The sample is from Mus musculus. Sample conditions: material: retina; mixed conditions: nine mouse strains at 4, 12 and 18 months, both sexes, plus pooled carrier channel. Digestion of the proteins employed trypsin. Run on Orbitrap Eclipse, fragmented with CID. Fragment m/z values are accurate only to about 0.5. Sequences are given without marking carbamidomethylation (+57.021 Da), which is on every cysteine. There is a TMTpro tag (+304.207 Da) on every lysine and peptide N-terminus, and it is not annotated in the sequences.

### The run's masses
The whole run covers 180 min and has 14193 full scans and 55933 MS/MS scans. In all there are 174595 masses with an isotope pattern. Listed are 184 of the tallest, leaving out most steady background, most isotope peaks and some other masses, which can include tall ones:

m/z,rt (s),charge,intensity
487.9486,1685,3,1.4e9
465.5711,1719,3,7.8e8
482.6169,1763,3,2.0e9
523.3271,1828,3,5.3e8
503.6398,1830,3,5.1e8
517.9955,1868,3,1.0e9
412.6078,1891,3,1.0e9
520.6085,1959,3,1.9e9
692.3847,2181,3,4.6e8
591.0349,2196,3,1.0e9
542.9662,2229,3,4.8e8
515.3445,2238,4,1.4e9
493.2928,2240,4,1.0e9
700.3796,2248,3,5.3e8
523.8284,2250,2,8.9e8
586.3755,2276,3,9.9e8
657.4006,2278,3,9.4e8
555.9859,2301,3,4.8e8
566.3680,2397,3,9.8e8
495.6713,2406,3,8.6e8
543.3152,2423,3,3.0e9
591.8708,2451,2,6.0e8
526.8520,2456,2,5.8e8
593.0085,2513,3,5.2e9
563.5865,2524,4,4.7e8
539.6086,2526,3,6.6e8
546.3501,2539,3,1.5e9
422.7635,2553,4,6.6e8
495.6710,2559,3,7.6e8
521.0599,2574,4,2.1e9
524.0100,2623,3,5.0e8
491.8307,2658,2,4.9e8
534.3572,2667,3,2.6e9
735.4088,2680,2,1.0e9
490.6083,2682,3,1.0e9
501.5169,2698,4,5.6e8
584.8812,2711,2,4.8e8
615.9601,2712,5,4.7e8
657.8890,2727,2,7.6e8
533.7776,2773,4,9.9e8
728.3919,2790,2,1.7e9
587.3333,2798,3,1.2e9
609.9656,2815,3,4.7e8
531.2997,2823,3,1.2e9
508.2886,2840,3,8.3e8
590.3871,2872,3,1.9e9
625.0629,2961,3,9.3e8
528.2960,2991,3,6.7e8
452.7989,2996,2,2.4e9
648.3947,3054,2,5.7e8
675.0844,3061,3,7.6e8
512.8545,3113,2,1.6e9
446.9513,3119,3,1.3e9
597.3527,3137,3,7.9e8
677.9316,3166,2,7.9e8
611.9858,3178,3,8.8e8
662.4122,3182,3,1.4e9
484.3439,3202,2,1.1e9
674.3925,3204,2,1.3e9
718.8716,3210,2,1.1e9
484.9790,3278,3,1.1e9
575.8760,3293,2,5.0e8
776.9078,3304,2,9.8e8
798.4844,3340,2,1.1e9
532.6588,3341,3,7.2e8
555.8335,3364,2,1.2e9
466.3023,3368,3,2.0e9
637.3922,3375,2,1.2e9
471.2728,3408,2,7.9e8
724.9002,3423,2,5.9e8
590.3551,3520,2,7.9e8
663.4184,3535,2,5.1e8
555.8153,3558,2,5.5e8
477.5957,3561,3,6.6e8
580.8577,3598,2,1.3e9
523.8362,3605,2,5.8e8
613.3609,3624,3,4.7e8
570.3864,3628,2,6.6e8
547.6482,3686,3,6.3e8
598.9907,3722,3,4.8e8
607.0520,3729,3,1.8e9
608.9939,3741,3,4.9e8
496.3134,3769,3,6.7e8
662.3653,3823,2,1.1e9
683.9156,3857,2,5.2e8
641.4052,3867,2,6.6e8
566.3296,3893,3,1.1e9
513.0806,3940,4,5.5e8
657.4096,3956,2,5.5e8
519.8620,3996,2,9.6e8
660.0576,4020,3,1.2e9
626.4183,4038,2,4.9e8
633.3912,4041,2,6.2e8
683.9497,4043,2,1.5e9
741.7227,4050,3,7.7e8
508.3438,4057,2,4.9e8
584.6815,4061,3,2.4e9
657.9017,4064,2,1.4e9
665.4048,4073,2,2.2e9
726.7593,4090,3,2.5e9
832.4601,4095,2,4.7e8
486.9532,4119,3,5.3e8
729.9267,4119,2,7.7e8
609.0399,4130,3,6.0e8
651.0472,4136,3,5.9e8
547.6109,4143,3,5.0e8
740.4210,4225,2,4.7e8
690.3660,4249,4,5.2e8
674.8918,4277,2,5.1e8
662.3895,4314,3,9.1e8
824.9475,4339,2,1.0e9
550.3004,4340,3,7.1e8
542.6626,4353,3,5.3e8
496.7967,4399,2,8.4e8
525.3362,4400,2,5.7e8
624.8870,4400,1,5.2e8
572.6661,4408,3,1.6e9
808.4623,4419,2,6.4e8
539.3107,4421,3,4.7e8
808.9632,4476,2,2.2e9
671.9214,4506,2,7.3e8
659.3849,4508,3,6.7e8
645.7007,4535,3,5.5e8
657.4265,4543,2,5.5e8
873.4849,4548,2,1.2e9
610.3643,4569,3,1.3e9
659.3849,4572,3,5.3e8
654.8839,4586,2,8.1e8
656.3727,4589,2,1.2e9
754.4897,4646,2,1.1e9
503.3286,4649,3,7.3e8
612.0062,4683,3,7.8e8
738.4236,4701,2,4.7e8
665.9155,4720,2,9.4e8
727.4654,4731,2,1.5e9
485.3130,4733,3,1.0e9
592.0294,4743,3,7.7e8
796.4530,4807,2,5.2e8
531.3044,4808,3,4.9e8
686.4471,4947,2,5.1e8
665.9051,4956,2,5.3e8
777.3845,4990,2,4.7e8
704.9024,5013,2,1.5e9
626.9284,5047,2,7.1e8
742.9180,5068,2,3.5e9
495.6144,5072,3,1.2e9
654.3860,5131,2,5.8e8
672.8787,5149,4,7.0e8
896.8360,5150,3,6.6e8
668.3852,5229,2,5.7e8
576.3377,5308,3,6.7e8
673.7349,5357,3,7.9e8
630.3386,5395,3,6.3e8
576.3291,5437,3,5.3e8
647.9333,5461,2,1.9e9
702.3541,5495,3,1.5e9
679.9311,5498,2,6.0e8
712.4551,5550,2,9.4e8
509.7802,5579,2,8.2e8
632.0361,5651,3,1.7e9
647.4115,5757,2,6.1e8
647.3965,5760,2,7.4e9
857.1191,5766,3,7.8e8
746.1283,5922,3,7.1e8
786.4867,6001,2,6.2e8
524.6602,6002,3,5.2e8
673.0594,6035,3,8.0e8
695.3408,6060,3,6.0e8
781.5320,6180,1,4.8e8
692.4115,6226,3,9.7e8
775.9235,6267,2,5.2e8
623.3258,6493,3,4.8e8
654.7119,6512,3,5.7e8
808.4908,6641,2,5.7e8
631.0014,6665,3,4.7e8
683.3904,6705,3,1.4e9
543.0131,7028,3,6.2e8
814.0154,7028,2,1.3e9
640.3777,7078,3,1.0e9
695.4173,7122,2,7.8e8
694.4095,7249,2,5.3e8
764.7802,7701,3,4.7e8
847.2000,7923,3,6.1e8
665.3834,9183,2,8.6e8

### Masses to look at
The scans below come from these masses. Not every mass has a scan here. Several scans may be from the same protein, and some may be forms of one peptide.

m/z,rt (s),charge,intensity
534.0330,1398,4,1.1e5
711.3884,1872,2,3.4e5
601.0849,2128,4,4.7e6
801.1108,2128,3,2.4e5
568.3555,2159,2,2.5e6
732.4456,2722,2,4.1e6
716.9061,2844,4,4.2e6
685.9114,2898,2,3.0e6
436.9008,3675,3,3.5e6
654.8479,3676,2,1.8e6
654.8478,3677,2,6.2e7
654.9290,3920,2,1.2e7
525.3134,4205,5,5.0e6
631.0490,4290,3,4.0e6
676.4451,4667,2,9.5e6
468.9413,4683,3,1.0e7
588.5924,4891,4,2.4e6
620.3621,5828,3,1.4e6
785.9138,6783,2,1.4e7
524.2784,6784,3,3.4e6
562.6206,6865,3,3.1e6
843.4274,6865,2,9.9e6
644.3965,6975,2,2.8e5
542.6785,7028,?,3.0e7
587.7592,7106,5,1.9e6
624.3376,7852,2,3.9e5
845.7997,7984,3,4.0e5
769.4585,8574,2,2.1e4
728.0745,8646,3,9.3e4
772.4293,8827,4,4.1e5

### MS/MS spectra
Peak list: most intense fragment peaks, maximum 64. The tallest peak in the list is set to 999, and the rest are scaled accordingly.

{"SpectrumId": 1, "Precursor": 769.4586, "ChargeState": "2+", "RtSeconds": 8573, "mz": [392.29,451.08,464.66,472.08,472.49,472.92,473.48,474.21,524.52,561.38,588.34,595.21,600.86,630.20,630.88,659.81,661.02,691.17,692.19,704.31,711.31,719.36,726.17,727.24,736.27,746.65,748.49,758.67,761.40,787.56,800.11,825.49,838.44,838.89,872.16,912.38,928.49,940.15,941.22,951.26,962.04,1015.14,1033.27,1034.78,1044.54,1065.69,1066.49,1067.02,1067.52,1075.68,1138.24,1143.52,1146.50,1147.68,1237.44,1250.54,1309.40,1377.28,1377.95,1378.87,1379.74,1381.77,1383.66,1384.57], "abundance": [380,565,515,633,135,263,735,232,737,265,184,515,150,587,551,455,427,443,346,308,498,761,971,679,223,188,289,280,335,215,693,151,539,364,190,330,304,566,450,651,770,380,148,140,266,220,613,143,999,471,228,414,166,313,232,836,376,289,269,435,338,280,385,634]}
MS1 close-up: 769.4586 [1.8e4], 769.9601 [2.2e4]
Candidate peptides:
1) SIWFLDALIR (very likely)
Protein: DNA-directed RNA polymerase I subunit RPA49 (Polr1e, Q8K202)
Labelled peaks: 472.08 = y4; 1033.27 = y8; 1146.50 = y9; 691.17 = b3; 838.44 = b4; 951.26 = b5; 1066.49 = b6; 1250.54 = b8

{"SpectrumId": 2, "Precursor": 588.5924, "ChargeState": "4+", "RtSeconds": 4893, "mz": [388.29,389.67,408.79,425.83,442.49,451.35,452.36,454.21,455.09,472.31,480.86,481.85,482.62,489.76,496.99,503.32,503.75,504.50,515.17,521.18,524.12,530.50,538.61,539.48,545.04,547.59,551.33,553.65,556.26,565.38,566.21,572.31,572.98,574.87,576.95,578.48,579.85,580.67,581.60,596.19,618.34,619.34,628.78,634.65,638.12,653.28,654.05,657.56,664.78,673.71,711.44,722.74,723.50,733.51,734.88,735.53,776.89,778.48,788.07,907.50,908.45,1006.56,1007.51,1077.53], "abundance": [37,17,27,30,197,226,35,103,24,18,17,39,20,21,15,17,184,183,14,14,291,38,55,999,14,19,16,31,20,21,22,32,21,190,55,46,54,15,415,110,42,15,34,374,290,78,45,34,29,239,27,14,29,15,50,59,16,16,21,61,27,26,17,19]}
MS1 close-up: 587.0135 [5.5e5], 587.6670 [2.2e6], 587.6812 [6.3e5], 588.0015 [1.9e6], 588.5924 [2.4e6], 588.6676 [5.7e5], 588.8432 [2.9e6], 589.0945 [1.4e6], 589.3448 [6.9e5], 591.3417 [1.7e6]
Candidate peptides:
1) EAICEVALDYKK (near certain)
Protein: Spectrin beta chain, non-erythrocytic 1 (Sptbn1, Q62261)
Labelled peaks: 451.35 = y1; 442.49 = y2++; 524.12 = y3++; 581.60 = y4++; 638.12 = y5++; 673.71 = y6++; 618.34 = b3; 907.50 = b5; 454.21 = b5++; 1006.56 = b6; 503.75 = b6++; 539.48 = b7++; 596.19 = b8++; 734.88 = b10++; 452.36 = y1 isotope; 619.34 = b3 isotope; 908.45 = b5 isotope; 1007.51 = b6 isotope

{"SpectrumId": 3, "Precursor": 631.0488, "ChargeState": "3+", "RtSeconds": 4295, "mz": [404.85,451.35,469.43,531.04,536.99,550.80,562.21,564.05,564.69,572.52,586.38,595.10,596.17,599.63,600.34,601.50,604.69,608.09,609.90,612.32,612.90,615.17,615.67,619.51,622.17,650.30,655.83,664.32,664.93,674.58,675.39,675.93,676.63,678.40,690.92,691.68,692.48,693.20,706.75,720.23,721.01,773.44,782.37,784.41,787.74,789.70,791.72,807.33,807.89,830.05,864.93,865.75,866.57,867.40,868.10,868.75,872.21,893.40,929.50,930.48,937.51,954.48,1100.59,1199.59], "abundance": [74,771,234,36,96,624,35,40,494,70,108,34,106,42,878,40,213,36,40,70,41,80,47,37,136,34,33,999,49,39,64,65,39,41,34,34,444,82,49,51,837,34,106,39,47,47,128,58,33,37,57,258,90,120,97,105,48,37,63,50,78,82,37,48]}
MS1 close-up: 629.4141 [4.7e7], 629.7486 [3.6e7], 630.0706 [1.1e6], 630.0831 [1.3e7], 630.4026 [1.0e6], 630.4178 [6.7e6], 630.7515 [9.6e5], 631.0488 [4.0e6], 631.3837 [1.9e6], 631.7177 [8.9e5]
Candidate peptides:
1) VHAPVEYVQIK (near certain)
Protein: Gag protein (gag, Q7TQ39)
Labelled peaks: 451.35 = y1; 564.69 = y2; 692.48 = y3; 791.72 = y4; 954.48 = y5; 675.93 = y9++; 612.32 = b3; 404.85 = b5++; 469.43 = b6++; 1100.59 = b7; 550.80 = b7++; 1199.59 = b8; 600.34 = b8++; 664.32 = b9++; 721.01 = b10++

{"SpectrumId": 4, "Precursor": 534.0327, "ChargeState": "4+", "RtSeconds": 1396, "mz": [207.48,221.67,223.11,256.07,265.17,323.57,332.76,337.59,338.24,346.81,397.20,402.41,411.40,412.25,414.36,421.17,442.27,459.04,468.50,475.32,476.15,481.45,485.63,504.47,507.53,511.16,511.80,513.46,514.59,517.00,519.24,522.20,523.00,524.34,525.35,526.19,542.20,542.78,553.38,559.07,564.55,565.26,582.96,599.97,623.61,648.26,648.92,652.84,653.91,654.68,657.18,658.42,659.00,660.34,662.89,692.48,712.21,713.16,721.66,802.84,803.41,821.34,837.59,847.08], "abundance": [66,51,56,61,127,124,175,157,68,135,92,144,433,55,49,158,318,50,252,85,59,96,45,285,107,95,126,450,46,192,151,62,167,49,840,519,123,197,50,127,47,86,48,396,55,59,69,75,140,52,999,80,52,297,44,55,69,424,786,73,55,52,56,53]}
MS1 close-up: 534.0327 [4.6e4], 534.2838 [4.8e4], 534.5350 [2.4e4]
Candidate peptides:
1) HSYENDGGQPHKR (near certain)
Protein: Nuclear cap-binding protein subunit 1 (Ncbp1, Q3UYV9)
Labelled peaks: 421.17 = y4++; 542.78 = y7++; 599.97 = y8++; 657.18 = y9++; 721.66 = y10++; 481.45 = y10+++; 442.27 = b1; 265.17 = b2++; 692.48 = b3; 346.81 = b3++; 821.34 = b4; 411.40 = b4++; 468.50 = b5++; 582.96 = b8++; 653.91 = b12+++; 414.36 = a1

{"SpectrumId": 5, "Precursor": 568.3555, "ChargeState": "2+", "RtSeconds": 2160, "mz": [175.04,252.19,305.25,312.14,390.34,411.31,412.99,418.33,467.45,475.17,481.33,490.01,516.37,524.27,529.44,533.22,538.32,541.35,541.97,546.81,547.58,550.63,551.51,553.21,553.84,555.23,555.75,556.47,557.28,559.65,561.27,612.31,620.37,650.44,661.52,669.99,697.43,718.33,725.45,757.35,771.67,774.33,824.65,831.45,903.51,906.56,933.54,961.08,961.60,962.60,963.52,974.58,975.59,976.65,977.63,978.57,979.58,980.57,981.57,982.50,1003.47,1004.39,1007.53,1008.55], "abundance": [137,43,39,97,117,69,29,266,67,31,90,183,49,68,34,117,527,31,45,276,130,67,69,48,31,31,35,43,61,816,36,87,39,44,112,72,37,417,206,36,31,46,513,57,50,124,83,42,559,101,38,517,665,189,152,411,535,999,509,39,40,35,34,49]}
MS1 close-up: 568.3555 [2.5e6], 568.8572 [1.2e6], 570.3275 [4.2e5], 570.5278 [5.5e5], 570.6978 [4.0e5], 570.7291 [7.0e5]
Candidate peptides:
1) LGHLVHR (near certain)
Protein: Large ribosomal subunit protein eL8 (Rpl7a, P12970)
Labelled peaks: 175.04 = y1; 312.14 = y2; 411.31 = y3; 524.27 = y4; 661.52 = y5; 718.33 = y6; 418.33 = b1; 475.17 = b2; 612.31 = b3; 725.45 = b4; 824.65 = b5; 961.60 = b6; 481.33 = b6++; 390.34 = a1; 697.43 = a4; 933.54 = a6; 559.65 = prec-H2O++; 962.60 = b6 isotope

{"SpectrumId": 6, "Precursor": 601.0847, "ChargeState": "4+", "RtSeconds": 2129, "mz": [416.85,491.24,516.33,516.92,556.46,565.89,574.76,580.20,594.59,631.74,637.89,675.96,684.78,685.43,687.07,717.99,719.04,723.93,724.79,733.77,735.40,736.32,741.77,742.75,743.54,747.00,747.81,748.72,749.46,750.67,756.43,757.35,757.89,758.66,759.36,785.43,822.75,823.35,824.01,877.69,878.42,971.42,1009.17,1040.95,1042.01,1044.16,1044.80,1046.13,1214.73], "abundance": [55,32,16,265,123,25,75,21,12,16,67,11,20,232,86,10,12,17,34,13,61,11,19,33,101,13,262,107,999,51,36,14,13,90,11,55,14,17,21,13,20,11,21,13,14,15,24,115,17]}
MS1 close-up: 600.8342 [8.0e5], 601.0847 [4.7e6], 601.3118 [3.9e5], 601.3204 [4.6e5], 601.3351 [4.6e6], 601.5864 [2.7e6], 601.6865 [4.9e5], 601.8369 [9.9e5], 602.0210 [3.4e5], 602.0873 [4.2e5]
Candidate peptides:
1) ADEDKSDAEGKPAR (near certain)
Protein: Transcription elongation factor A protein-like 5 (Tceal5, Q8CCT4)
Labelled peaks: 416.85 = y5++; 516.92 = y7++; 574.76 = y8++; 556.46 = y10+++; 637.89 = y12+++; 491.24 = b2; 735.40 = b4; 685.43 = b7++; 785.43 = b9++; 687.07 = b11+++; 743.54 = b13+++; 758.66 = y4-NH3; 736.32 = b4 isotope

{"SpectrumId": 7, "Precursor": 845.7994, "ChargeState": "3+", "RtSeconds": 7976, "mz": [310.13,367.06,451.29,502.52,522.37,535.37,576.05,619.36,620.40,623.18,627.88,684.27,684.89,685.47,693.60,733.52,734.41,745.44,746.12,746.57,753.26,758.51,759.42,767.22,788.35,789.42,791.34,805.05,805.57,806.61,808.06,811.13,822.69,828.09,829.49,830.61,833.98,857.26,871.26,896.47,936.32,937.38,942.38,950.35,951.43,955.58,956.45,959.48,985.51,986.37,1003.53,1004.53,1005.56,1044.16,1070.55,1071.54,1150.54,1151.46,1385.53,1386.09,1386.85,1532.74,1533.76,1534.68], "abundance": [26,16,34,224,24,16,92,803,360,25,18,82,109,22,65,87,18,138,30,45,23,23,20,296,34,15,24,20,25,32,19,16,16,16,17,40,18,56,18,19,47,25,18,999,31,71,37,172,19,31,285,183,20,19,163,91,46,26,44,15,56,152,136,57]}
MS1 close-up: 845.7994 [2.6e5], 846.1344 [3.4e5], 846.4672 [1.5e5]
Candidate peptides:
1) ETPLPIDPSMFPTWPAK (near certain)
Protein: Cyclin-dependent kinase 11B (Cdk11b, P24788)
Labelled peaks: 451.29 = y1; 522.37 = y2; 619.36 = y3; 310.13 = y3++; 805.57 = y4; 1003.53 = y6; 502.52 = y6++; 1150.54 = y7; 684.89 = y9++; 733.52 = y10++; 791.34 = y11++; 745.44 = b4; 955.58 = b6; 1070.55 = b7; 693.60 = b10++; 1532.74 = b11; 767.22 = b11++; 959.48 = b14++; 788.35 = y4-NH3; 684.27 = b10-H2O++; 806.61 = b12-H2O++; 950.35 = b14-H2O++; 620.40 = y3 isotope; 789.42 = y4-NH3 isotope; 956.45 = b6 isotope; 1004.53 = y6 isotope; 1071.54 = b7 isotope; 1151.46 = y7 isotope; 1533.76 = b11 isotope

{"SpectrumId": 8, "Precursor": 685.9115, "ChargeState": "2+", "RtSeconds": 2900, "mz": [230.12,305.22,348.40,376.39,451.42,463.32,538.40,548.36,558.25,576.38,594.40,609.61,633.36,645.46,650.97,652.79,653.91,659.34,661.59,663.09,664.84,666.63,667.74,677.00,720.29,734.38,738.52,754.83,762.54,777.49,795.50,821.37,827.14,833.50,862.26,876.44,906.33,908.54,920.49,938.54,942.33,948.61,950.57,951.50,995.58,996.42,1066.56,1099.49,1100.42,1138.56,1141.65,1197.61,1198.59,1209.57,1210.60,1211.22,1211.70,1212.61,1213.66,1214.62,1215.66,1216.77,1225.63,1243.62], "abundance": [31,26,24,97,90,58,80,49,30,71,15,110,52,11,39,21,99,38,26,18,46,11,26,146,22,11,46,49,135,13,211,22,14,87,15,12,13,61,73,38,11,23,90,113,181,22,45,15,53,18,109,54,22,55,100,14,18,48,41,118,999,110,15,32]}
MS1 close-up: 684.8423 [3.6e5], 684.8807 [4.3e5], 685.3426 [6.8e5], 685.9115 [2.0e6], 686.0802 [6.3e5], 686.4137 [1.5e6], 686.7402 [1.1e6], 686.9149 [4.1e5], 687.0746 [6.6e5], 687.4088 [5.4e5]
Candidate peptides:
1) ASLGEASK (near certain)
Protein: Spectrin beta chain, non-erythrocytic 1 (Sptbn1, Q62261)
Labelled peaks: 451.42 = y1; 538.40 = y2; 609.61 = y3; 738.52 = y4; 795.50 = y5; 908.54 = y6; 995.58 = y7; 376.39 = b1; 463.32 = b2; 576.38 = b3; 633.36 = b4; 762.54 = b5; 833.50 = b6; 920.49 = b7; 777.49 = y5-H2O; 558.25 = b3-H2O; 348.40 = a1; 548.36 = a3; 677.00 = prec-H2O++; 996.42 = y7 isotope

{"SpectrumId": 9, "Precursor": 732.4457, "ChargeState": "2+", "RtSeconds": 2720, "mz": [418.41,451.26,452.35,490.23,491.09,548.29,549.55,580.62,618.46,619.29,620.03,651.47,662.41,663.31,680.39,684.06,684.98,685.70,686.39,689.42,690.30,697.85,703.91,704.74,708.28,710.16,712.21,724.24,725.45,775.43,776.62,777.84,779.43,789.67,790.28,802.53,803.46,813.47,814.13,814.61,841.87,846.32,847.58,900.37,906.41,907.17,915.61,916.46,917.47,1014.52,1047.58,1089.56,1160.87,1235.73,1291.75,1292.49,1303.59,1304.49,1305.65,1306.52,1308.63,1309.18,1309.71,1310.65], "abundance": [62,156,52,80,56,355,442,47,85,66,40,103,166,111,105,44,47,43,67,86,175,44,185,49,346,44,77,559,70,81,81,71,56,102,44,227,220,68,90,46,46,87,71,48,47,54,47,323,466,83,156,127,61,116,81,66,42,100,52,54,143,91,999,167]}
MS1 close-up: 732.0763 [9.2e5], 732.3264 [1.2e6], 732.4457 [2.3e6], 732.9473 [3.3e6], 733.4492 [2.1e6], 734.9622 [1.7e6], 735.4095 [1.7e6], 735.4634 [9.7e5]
Candidate peptides:
1) ANQAINPK (near certain)
Protein: Probable ATP-dependent RNA helicase DDX5 (Ddx5, Q61656) (or a close relative)
Labelled peaks: 451.26 = y1; 548.29 = y2; 662.41 = y3; 775.43 = y4; 490.23 = b2; 618.46 = b3; 689.42 = b4; 802.53 = b5; 916.46 = b6; 724.24 = prec-NH3++; 452.35 = y1 isotope

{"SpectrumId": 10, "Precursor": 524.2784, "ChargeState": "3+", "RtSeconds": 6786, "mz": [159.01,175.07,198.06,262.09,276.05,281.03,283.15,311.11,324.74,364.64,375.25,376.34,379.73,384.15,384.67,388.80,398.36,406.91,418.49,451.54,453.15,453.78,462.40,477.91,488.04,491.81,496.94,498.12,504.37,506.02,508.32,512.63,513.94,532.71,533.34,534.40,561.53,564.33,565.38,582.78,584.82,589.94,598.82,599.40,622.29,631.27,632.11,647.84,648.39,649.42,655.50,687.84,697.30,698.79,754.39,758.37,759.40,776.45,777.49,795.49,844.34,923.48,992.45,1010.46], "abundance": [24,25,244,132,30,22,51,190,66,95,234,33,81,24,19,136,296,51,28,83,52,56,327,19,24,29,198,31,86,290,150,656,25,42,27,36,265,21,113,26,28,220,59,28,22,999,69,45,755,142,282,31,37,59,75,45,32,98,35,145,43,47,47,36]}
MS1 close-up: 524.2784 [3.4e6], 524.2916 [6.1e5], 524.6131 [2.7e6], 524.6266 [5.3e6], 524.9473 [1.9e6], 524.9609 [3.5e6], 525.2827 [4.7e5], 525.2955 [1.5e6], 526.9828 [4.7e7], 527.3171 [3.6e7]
Candidate peptides:
1) LDDFQSWLSR (near certain)
Protein: Spectrin beta chain, non-erythrocytic 1 (Sptbn1, Q62261)
Labelled peaks: 175.07 = y1; 262.09 = y2; 375.25 = y3; 561.53 = y4; 776.45 = y6; 388.80 = y6++; 533.34 = b2; 795.49 = b4; 398.36 = b4++; 1010.46 = b6; 506.02 = b6++; 598.82 = b7++; 655.50 = b8++; 379.73 = y6-H2O++; 496.94 = b6-H2O++; 589.94 = b7-H2O++; 462.40 = y7++ or b5++; 648.39 = y5 or b3; 376.34 = y3 isotope

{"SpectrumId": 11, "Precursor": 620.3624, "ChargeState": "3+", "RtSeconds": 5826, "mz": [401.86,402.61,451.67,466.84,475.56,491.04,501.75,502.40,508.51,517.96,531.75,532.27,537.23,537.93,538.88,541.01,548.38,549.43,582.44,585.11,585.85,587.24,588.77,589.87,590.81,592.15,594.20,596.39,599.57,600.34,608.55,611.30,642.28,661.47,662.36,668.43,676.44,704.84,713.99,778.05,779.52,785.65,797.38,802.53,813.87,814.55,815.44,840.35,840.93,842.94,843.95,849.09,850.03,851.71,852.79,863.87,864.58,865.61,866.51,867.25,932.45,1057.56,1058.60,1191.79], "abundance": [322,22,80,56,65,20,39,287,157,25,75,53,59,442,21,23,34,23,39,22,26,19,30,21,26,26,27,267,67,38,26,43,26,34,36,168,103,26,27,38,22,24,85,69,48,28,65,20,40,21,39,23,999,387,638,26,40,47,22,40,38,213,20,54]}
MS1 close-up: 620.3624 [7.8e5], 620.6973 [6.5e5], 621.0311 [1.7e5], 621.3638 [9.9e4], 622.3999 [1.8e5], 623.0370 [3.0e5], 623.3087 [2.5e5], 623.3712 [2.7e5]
Candidate peptides:
1) RLIDFLECGK (near certain)
Protein: Probable ATP-dependent RNA helicase DDX5 (Ddx5, Q61656)
Labelled peaks: 451.67 = y1; 508.51 = y2; 668.43 = y3; 797.38 = y4; 1057.56 = y6; 802.53 = b4; 401.86 = b4++; 1191.79 = b7; 596.39 = b7++; 676.44 = b8++; 1058.60 = y6 isotope

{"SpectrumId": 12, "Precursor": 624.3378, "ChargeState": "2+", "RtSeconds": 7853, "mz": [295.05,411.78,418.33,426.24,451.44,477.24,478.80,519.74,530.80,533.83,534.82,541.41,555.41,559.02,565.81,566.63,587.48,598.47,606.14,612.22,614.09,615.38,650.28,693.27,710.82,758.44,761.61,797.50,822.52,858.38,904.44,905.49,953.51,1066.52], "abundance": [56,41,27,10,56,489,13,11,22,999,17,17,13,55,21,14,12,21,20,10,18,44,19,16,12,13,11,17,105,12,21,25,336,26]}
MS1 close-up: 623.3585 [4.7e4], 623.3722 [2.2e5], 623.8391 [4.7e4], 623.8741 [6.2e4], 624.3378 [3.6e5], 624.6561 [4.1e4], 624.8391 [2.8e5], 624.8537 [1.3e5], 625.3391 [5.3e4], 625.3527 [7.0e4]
Candidate peptides:
1) IFQEMLY (near certain)
Protein: Spectrin beta chain, non-erythrocytic 1 (Sptbn1, Q62261)
Labelled peaks: 295.05 = y2; 418.33 = b1; 822.52 = b4; 953.51 = b5; 1066.52 = b6; 615.38 = prec-H2O++

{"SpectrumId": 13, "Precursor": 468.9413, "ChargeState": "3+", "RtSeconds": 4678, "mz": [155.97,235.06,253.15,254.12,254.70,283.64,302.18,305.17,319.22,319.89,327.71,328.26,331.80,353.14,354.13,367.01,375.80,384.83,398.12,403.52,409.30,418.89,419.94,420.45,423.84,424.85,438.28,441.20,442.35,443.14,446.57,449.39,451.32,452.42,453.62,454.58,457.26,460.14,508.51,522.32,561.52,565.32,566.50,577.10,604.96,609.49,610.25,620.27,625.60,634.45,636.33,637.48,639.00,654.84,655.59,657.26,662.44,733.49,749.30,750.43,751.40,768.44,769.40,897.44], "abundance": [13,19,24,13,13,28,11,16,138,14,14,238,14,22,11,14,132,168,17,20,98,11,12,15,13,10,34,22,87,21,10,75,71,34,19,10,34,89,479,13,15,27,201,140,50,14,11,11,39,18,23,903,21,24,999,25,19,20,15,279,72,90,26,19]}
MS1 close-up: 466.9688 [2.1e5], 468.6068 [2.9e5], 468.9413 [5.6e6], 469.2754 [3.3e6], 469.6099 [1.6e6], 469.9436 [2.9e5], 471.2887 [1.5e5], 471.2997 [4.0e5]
Candidate peptides: no confident match

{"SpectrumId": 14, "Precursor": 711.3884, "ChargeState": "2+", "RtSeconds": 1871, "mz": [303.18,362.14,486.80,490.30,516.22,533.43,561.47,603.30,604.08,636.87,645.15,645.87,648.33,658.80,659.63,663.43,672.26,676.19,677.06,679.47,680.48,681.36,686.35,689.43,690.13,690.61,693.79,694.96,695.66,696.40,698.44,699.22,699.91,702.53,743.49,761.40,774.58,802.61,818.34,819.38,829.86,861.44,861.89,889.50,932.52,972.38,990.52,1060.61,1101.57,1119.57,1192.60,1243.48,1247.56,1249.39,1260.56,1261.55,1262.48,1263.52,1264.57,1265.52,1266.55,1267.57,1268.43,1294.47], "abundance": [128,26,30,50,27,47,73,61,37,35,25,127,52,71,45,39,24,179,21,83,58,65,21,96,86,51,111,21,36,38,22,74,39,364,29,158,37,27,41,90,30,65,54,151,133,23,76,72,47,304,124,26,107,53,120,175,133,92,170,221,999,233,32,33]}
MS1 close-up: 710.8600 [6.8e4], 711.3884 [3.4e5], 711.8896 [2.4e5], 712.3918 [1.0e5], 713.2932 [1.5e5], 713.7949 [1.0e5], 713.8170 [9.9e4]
Candidate peptides:
1) GQASLQTEQR (near certain)
Protein: Retinitis pigmentosa 1-like 1 protein (Rp1l1, Q8CGM2)
Labelled peaks: 303.18 = y2; 861.44 = y7; 932.52 = y8; 1060.61 = y9; 362.14 = b1; 490.30 = b2; 648.33 = b4; 761.40 = b5; 889.50 = b6; 990.52 = b7; 1119.57 = b8; 1247.56 = b9; 516.22 = y4-NH3; 743.49 = b5-H2O; 1101.57 = b8-H2O; 702.53 = prec-H2O++

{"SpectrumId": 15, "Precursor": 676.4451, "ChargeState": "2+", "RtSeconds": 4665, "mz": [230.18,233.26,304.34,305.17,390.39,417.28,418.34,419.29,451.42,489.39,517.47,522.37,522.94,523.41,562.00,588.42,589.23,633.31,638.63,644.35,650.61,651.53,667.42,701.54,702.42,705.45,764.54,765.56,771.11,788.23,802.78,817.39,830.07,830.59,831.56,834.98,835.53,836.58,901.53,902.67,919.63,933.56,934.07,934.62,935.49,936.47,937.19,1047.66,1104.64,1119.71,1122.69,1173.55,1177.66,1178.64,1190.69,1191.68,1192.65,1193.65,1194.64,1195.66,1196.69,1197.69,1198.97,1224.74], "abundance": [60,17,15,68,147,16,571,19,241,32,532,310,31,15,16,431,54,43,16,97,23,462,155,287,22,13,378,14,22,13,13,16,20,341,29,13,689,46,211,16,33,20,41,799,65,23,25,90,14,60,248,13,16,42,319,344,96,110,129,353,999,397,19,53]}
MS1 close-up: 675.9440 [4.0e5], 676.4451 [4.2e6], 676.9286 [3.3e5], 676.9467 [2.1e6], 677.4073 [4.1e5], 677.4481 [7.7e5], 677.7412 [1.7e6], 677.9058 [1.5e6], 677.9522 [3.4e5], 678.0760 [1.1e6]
Candidate peptides:
1) LVAIEAK (near certain)
Protein: Spectrin beta chain, non-erythrocytic 1 (Sptbn1, Q62261)
Labelled peaks: 451.42 = y1; 522.37 = y2; 651.53 = y3; 764.54 = y4; 835.53 = y5; 934.62 = y6; 418.34 = b1; 517.47 = b2; 588.42 = b3; 701.54 = b4; 830.59 = b5; 901.53 = b6; 390.39 = a1; 489.39 = a2; 667.42 = prec-H2O++; 419.29 = b1 isotope; 589.23 = b3 isotope; 702.42 = b4 isotope; 765.56 = y4 isotope; 831.56 = b5 isotope; 836.58 = y5 isotope; 902.67 = b6 isotope; 935.49 = y6 isotope

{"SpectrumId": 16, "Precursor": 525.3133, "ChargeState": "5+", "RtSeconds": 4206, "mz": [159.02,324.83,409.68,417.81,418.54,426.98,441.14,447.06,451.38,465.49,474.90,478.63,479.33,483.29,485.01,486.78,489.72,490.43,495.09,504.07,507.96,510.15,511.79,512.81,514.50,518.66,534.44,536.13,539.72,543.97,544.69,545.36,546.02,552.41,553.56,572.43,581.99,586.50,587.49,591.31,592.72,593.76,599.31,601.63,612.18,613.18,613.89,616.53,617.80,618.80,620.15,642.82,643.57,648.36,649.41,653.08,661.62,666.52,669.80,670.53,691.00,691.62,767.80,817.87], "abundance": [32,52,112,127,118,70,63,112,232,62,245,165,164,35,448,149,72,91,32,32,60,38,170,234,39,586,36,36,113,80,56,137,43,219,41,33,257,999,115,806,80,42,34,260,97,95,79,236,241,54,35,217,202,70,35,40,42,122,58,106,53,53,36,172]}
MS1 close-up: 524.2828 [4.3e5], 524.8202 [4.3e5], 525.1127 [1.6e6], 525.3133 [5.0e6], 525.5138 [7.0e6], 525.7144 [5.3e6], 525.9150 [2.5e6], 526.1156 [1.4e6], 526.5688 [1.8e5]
Candidate peptides:
1) KYAAELHLVHWNTK (near certain)
Protein: Carbonic anhydrase 2 (Ca2, P00920)
Labelled peaks: 451.38 = y1; 552.41 = y2; 666.52 = y3; 601.63 = y7++; 485.01 = y9+++; 586.50 = b5++; 474.90 = b7+++; 591.31 = b10+++; 534.44 = y2-H2O; 159.02 = immonium W; 553.56 = y2 isotope

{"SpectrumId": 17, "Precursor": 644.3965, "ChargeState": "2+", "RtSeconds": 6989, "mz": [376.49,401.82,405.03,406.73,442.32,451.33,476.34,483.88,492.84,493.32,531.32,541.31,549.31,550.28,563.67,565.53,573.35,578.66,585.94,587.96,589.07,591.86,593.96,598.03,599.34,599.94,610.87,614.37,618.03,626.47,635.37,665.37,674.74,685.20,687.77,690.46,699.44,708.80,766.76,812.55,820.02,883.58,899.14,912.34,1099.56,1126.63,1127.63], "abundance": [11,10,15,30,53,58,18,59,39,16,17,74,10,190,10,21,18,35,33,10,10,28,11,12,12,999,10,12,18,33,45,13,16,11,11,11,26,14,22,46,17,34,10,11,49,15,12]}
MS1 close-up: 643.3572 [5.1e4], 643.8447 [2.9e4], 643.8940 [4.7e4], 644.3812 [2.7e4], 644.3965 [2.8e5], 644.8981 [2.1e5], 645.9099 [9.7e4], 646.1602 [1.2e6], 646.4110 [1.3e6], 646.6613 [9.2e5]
Candidate peptides:
1) APILIATDVA (very likely)
Protein: Probable ATP-dependent RNA helicase DDX5 (Ddx5, Q61656) (or a close relative)
Labelled peaks: 699.44 = b4; 812.55 = b5; 883.58 = b6; 1099.56 = b8; 550.28 = b8++; 635.37 = prec-H2O++

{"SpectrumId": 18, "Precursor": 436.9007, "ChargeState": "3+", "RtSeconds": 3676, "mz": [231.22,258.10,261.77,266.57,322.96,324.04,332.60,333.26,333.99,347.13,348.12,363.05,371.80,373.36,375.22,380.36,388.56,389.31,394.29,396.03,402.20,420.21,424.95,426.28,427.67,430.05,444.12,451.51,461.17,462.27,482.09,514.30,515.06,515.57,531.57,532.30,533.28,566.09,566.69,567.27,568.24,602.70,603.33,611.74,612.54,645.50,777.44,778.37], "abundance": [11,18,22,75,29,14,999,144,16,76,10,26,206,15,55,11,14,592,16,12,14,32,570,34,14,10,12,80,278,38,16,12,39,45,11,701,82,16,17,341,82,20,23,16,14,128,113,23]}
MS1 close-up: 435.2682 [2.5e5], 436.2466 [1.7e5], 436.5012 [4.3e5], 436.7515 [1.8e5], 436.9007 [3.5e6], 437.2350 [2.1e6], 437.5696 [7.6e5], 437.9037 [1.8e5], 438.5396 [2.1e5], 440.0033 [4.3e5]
Candidate peptides:
1) DFPIANGDR (near certain)
Protein: Carbonic anhydrase 2 (Ca2, P00920)
Labelled peaks: 347.13 = y3; 461.17 = y4; 532.30 = y5; 266.57 = y5++; 645.50 = y6; 371.80 = y7++; 420.21 = b1; 567.27 = b2; 777.44 = b4; 389.31 = b4++; 424.95 = b5++; 462.27 = y4 isotope; 533.28 = y5 isotope; 568.24 = b2 isotope; 778.37 = b4 isotope

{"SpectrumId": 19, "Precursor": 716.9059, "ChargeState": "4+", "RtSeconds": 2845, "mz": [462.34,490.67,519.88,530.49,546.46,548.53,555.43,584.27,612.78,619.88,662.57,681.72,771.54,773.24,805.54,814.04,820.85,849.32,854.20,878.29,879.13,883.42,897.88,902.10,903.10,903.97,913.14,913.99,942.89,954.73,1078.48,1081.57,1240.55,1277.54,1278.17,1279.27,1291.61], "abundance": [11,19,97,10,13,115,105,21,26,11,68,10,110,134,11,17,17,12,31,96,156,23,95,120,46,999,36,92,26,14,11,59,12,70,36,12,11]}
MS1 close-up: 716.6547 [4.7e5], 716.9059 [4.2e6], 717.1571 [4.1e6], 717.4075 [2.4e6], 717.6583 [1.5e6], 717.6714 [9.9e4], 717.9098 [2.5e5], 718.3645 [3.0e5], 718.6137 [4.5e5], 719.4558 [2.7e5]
Candidate peptides:
1) GKEDEASTDVDEKPK (near certain)
Protein: Monocarboxylate transporter 1 (Slc16a1, P53986)
Labelled peaks: 548.53 = y2; 555.43 = y4++; 612.78 = y5++; 662.57 = y6++; 913.99 = y11++; 519.88 = b4++; 584.27 = b5++; 771.54 = b9++; 878.29 = b11++; 942.89 = b12++; 773.24 = b13+++

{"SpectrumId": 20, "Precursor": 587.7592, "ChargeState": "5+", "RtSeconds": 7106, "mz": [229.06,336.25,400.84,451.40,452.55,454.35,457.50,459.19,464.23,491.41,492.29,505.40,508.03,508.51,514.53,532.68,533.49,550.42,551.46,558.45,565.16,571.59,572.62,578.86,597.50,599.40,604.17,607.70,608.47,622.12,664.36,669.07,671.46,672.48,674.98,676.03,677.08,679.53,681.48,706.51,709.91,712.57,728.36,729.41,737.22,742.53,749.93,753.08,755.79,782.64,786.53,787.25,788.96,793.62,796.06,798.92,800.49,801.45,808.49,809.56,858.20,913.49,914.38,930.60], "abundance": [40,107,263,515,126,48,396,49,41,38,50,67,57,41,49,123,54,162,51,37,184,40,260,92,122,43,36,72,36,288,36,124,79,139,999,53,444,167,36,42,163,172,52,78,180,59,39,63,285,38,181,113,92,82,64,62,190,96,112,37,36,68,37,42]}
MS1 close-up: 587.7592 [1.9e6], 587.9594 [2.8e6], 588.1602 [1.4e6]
Candidate peptides:
1) PGIVELPTLEELKVEEVK (near certain)
Protein: NADH dehydrogenase [ubiquinone] 1 alpha subcomplex subunit 8 (Ndufa8, Q9DCJ5)
Labelled peaks: 451.40 = y1; 550.42 = y2; 679.53 = y3; 808.49 = y4; 454.35 = y5++; 674.98 = y12+++; 712.57 = y13+++; 755.79 = y14+++; 671.46 = b4; 336.25 = b4++; 800.49 = b5; 400.84 = b5++; 457.50 = b6++; 452.55 = y1 isotope; 551.46 = y2 isotope; 801.45 = b5 isotope; 809.56 = y4 isotope

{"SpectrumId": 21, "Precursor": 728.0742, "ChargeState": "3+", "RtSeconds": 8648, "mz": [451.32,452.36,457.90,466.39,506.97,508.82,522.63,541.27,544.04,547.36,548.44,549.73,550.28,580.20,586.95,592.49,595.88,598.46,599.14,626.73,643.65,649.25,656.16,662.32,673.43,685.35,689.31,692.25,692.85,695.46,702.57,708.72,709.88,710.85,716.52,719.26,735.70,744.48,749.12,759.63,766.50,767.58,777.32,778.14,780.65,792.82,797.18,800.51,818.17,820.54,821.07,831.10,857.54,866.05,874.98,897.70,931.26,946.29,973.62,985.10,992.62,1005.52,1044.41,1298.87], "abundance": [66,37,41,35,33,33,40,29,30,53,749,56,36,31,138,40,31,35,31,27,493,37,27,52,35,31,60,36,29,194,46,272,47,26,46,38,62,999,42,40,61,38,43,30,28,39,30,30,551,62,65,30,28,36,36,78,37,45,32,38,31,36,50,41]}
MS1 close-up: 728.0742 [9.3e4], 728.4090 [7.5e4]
Candidate peptides:
1) YAFNMLQLMAFPK (near certain)
Protein: phosphatidylinositol-3,4-bisphosphate 4-phosphatase (Inpp4b, E9PVM1)
Labelled peaks: 451.32 = y1; 548.44 = y2; 695.46 = y3; 766.50 = y4; 749.12 = y10++; 800.51 = b4; 586.95 = b7++; 643.65 = b8++; 708.72 = b9++; 744.48 = b10++; 818.17 = b11++; 767.58 = y4 isotope

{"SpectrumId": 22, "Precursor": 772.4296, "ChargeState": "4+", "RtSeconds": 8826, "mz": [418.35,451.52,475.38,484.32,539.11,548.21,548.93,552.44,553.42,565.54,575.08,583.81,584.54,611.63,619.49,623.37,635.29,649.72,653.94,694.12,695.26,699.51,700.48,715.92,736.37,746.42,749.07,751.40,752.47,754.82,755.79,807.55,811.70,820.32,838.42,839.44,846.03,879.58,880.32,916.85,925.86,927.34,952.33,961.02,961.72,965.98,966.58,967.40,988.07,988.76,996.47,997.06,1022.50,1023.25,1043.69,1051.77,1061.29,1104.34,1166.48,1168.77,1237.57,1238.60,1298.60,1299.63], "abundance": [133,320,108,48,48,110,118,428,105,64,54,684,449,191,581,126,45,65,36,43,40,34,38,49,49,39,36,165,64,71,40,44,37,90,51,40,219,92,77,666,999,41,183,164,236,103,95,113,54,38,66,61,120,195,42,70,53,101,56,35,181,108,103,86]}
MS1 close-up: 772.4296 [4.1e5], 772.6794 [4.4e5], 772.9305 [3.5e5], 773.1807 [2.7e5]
Candidate peptides:
1) IFGESEQAAPLIEQLIYEQATK (near certain)
Protein: Gag protein (gag, Q7TQ39)
Labelled peaks: 451.52 = y1; 552.44 = y2; 623.37 = y3; 1043.69 = y6; 699.51 = y9++; 925.86 = y13++; 961.02 = y14++; 996.47 = y15++; 418.35 = b1; 838.42 = b5; 967.40 = b6; 1166.48 = b8; 583.81 = b8++; 1237.57 = b9; 619.49 = b9++; 965.98 = b15++; 1022.50 = b16++; 1104.34 = b17++; 751.40 = y4 or b4; 820.32 = y11++ or b5-H2O; 553.42 = y2 isotope; 1238.60 = b9 isotope

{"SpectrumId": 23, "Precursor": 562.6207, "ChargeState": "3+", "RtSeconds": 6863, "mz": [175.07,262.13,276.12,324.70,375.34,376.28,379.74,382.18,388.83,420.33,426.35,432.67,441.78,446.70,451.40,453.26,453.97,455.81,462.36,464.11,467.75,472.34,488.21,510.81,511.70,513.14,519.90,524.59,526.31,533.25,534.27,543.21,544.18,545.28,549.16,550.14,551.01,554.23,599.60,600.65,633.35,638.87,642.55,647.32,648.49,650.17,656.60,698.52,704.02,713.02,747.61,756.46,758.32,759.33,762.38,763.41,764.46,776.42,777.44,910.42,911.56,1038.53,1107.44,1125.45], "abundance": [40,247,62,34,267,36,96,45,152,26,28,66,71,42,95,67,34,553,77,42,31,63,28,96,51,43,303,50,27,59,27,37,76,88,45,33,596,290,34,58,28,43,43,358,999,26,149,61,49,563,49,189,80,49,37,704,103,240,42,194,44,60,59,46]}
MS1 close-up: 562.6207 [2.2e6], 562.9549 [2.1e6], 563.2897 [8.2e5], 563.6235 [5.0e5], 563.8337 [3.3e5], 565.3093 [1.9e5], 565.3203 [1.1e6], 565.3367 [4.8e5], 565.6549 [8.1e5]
Compared with scan 10, this peptide measures about 115.03 Da heavier. The peaks in common include scan 10's y1, y2, y3, y6 and y6++. Shifted by that mass, divided by the ion's charge: that scan's b4 to 910.42 (b5 here), b4++ to 455.81 (b5++ here), b6 to 1125.45 (b7 here), b7++ to 656.60 (b8++ here), b8++ to 713.02 (b9++ here).
Candidate peptides:
1) DLDDFQSWLSR (near certain)
Protein: Spectrin beta chain, non-erythrocytic 1 (Sptbn1, Q62261)
Labelled peaks: 175.07 = y1; 262.13 = y2; 375.34 = y3; 776.42 = y6; 388.83 = y6++; 462.36 = y7++; 420.33 = b1; 533.25 = b2; 763.41 = b4; 910.42 = b5; 455.81 = b5++; 1125.45 = b7; 656.60 = b8++; 713.02 = b9++; 756.46 = b10++; 758.32 = y6-H2O; 379.74 = y6-H2O++; 554.23 = b7-H2O++; 647.32 = b8-H2O++; 510.81 = b6-H2O++ or y8-H2O++; 519.90 = y8++ or b6++; 648.49 = y5 or b3; 376.28 = y3 isotope; 534.27 = b2 isotope; 759.33 = y6-H2O isotope; 764.46 = b4 isotope; 777.44 = y6 isotope; 911.56 = b5 isotope

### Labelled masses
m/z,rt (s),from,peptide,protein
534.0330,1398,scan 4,HSYENDGGQPHKR,Ncbp1
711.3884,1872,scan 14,GQASLQTEQR,Rp1l1
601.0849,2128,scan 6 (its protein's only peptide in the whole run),ADEDKSDAEGKPAR,Tceal5 (rests on one peptide)
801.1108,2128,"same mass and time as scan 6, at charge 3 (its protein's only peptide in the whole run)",ADEDKSDAEGKPAR,Tceal5 (rests on one peptide)
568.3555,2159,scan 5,LGHLVHR,Rpl7a
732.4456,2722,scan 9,ANQAINPK,Ddx5 (or a close relative)
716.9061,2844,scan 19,GKEDEASTDVDEKPK,Slc16a1
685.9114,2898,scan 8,ASLGEASK,Sptbn1
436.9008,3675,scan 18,DFPIANGDR,Ca2
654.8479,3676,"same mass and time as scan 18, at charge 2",DFPIANGDR,Ca2
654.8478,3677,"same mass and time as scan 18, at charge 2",DFPIANGDR,Ca2
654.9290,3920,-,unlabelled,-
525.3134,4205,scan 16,KYAAELHLVHWNTK,Ca2
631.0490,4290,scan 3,VHAPVEYVQIK,gag
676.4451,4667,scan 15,LVAIEAK,Sptbn1
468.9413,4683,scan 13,unlabelled,-
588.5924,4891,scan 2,EAICEVALDYKK,Sptbn1
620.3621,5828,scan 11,RLIDFLECGK,Ddx5
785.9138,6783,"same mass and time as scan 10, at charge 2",LDDFQSWLSR,Sptbn1
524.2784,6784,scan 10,LDDFQSWLSR,Sptbn1
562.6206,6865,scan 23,DLDDFQSWLSR,Sptbn1
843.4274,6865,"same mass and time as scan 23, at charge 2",DLDDFQSWLSR,Sptbn1
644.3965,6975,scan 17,APILIATDVA,Ddx5 (or a close relative)
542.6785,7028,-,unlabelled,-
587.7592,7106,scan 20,PGIVELPTLEELKVEEVK,Ndufa8
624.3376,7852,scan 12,IFQEMLY,Sptbn1
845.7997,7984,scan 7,ETPLPIDPSMFPTWPAK,Cdk11b
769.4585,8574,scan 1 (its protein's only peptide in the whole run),SIWFLDALIR,Polr1e (rests on one peptide)
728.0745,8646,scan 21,YAFNMLQLMAFPK,Inpp4b
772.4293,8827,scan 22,IFGESEQAAPLIEQLIYEQATK,gag

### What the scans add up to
- Scans 2, 8, 10, 12, 15 and 23: 6 peptides of Spectrin beta chain, non-erythrocytic 1 (Sptbn1, Q62261). These scans cover residues 533-539, 1005-1011, 1056-1063, 1070-1080 and 2258-2269 of its 2363 residues.
- Scans 3 and 22: 2 peptides of Gag protein (gag, Q7TQ39). These scans cover residues 247-257 and 405-426 of its 586 residues.
- Scans 9, 11 and 17: 3 peptides of Probable ATP-dependent RNA helicase DDX5 (Ddx5, Q61656). These scans cover residues 227-236, 392-401 and 463-470 of its 614 residues. 2 of the peptides could also come from a close relative.
- Scans 16 and 18: 2 peptides of Carbonic anhydrase 2 (Ca2, P00920). These scans cover residues 19-27 and 113-126 of its 260 residues.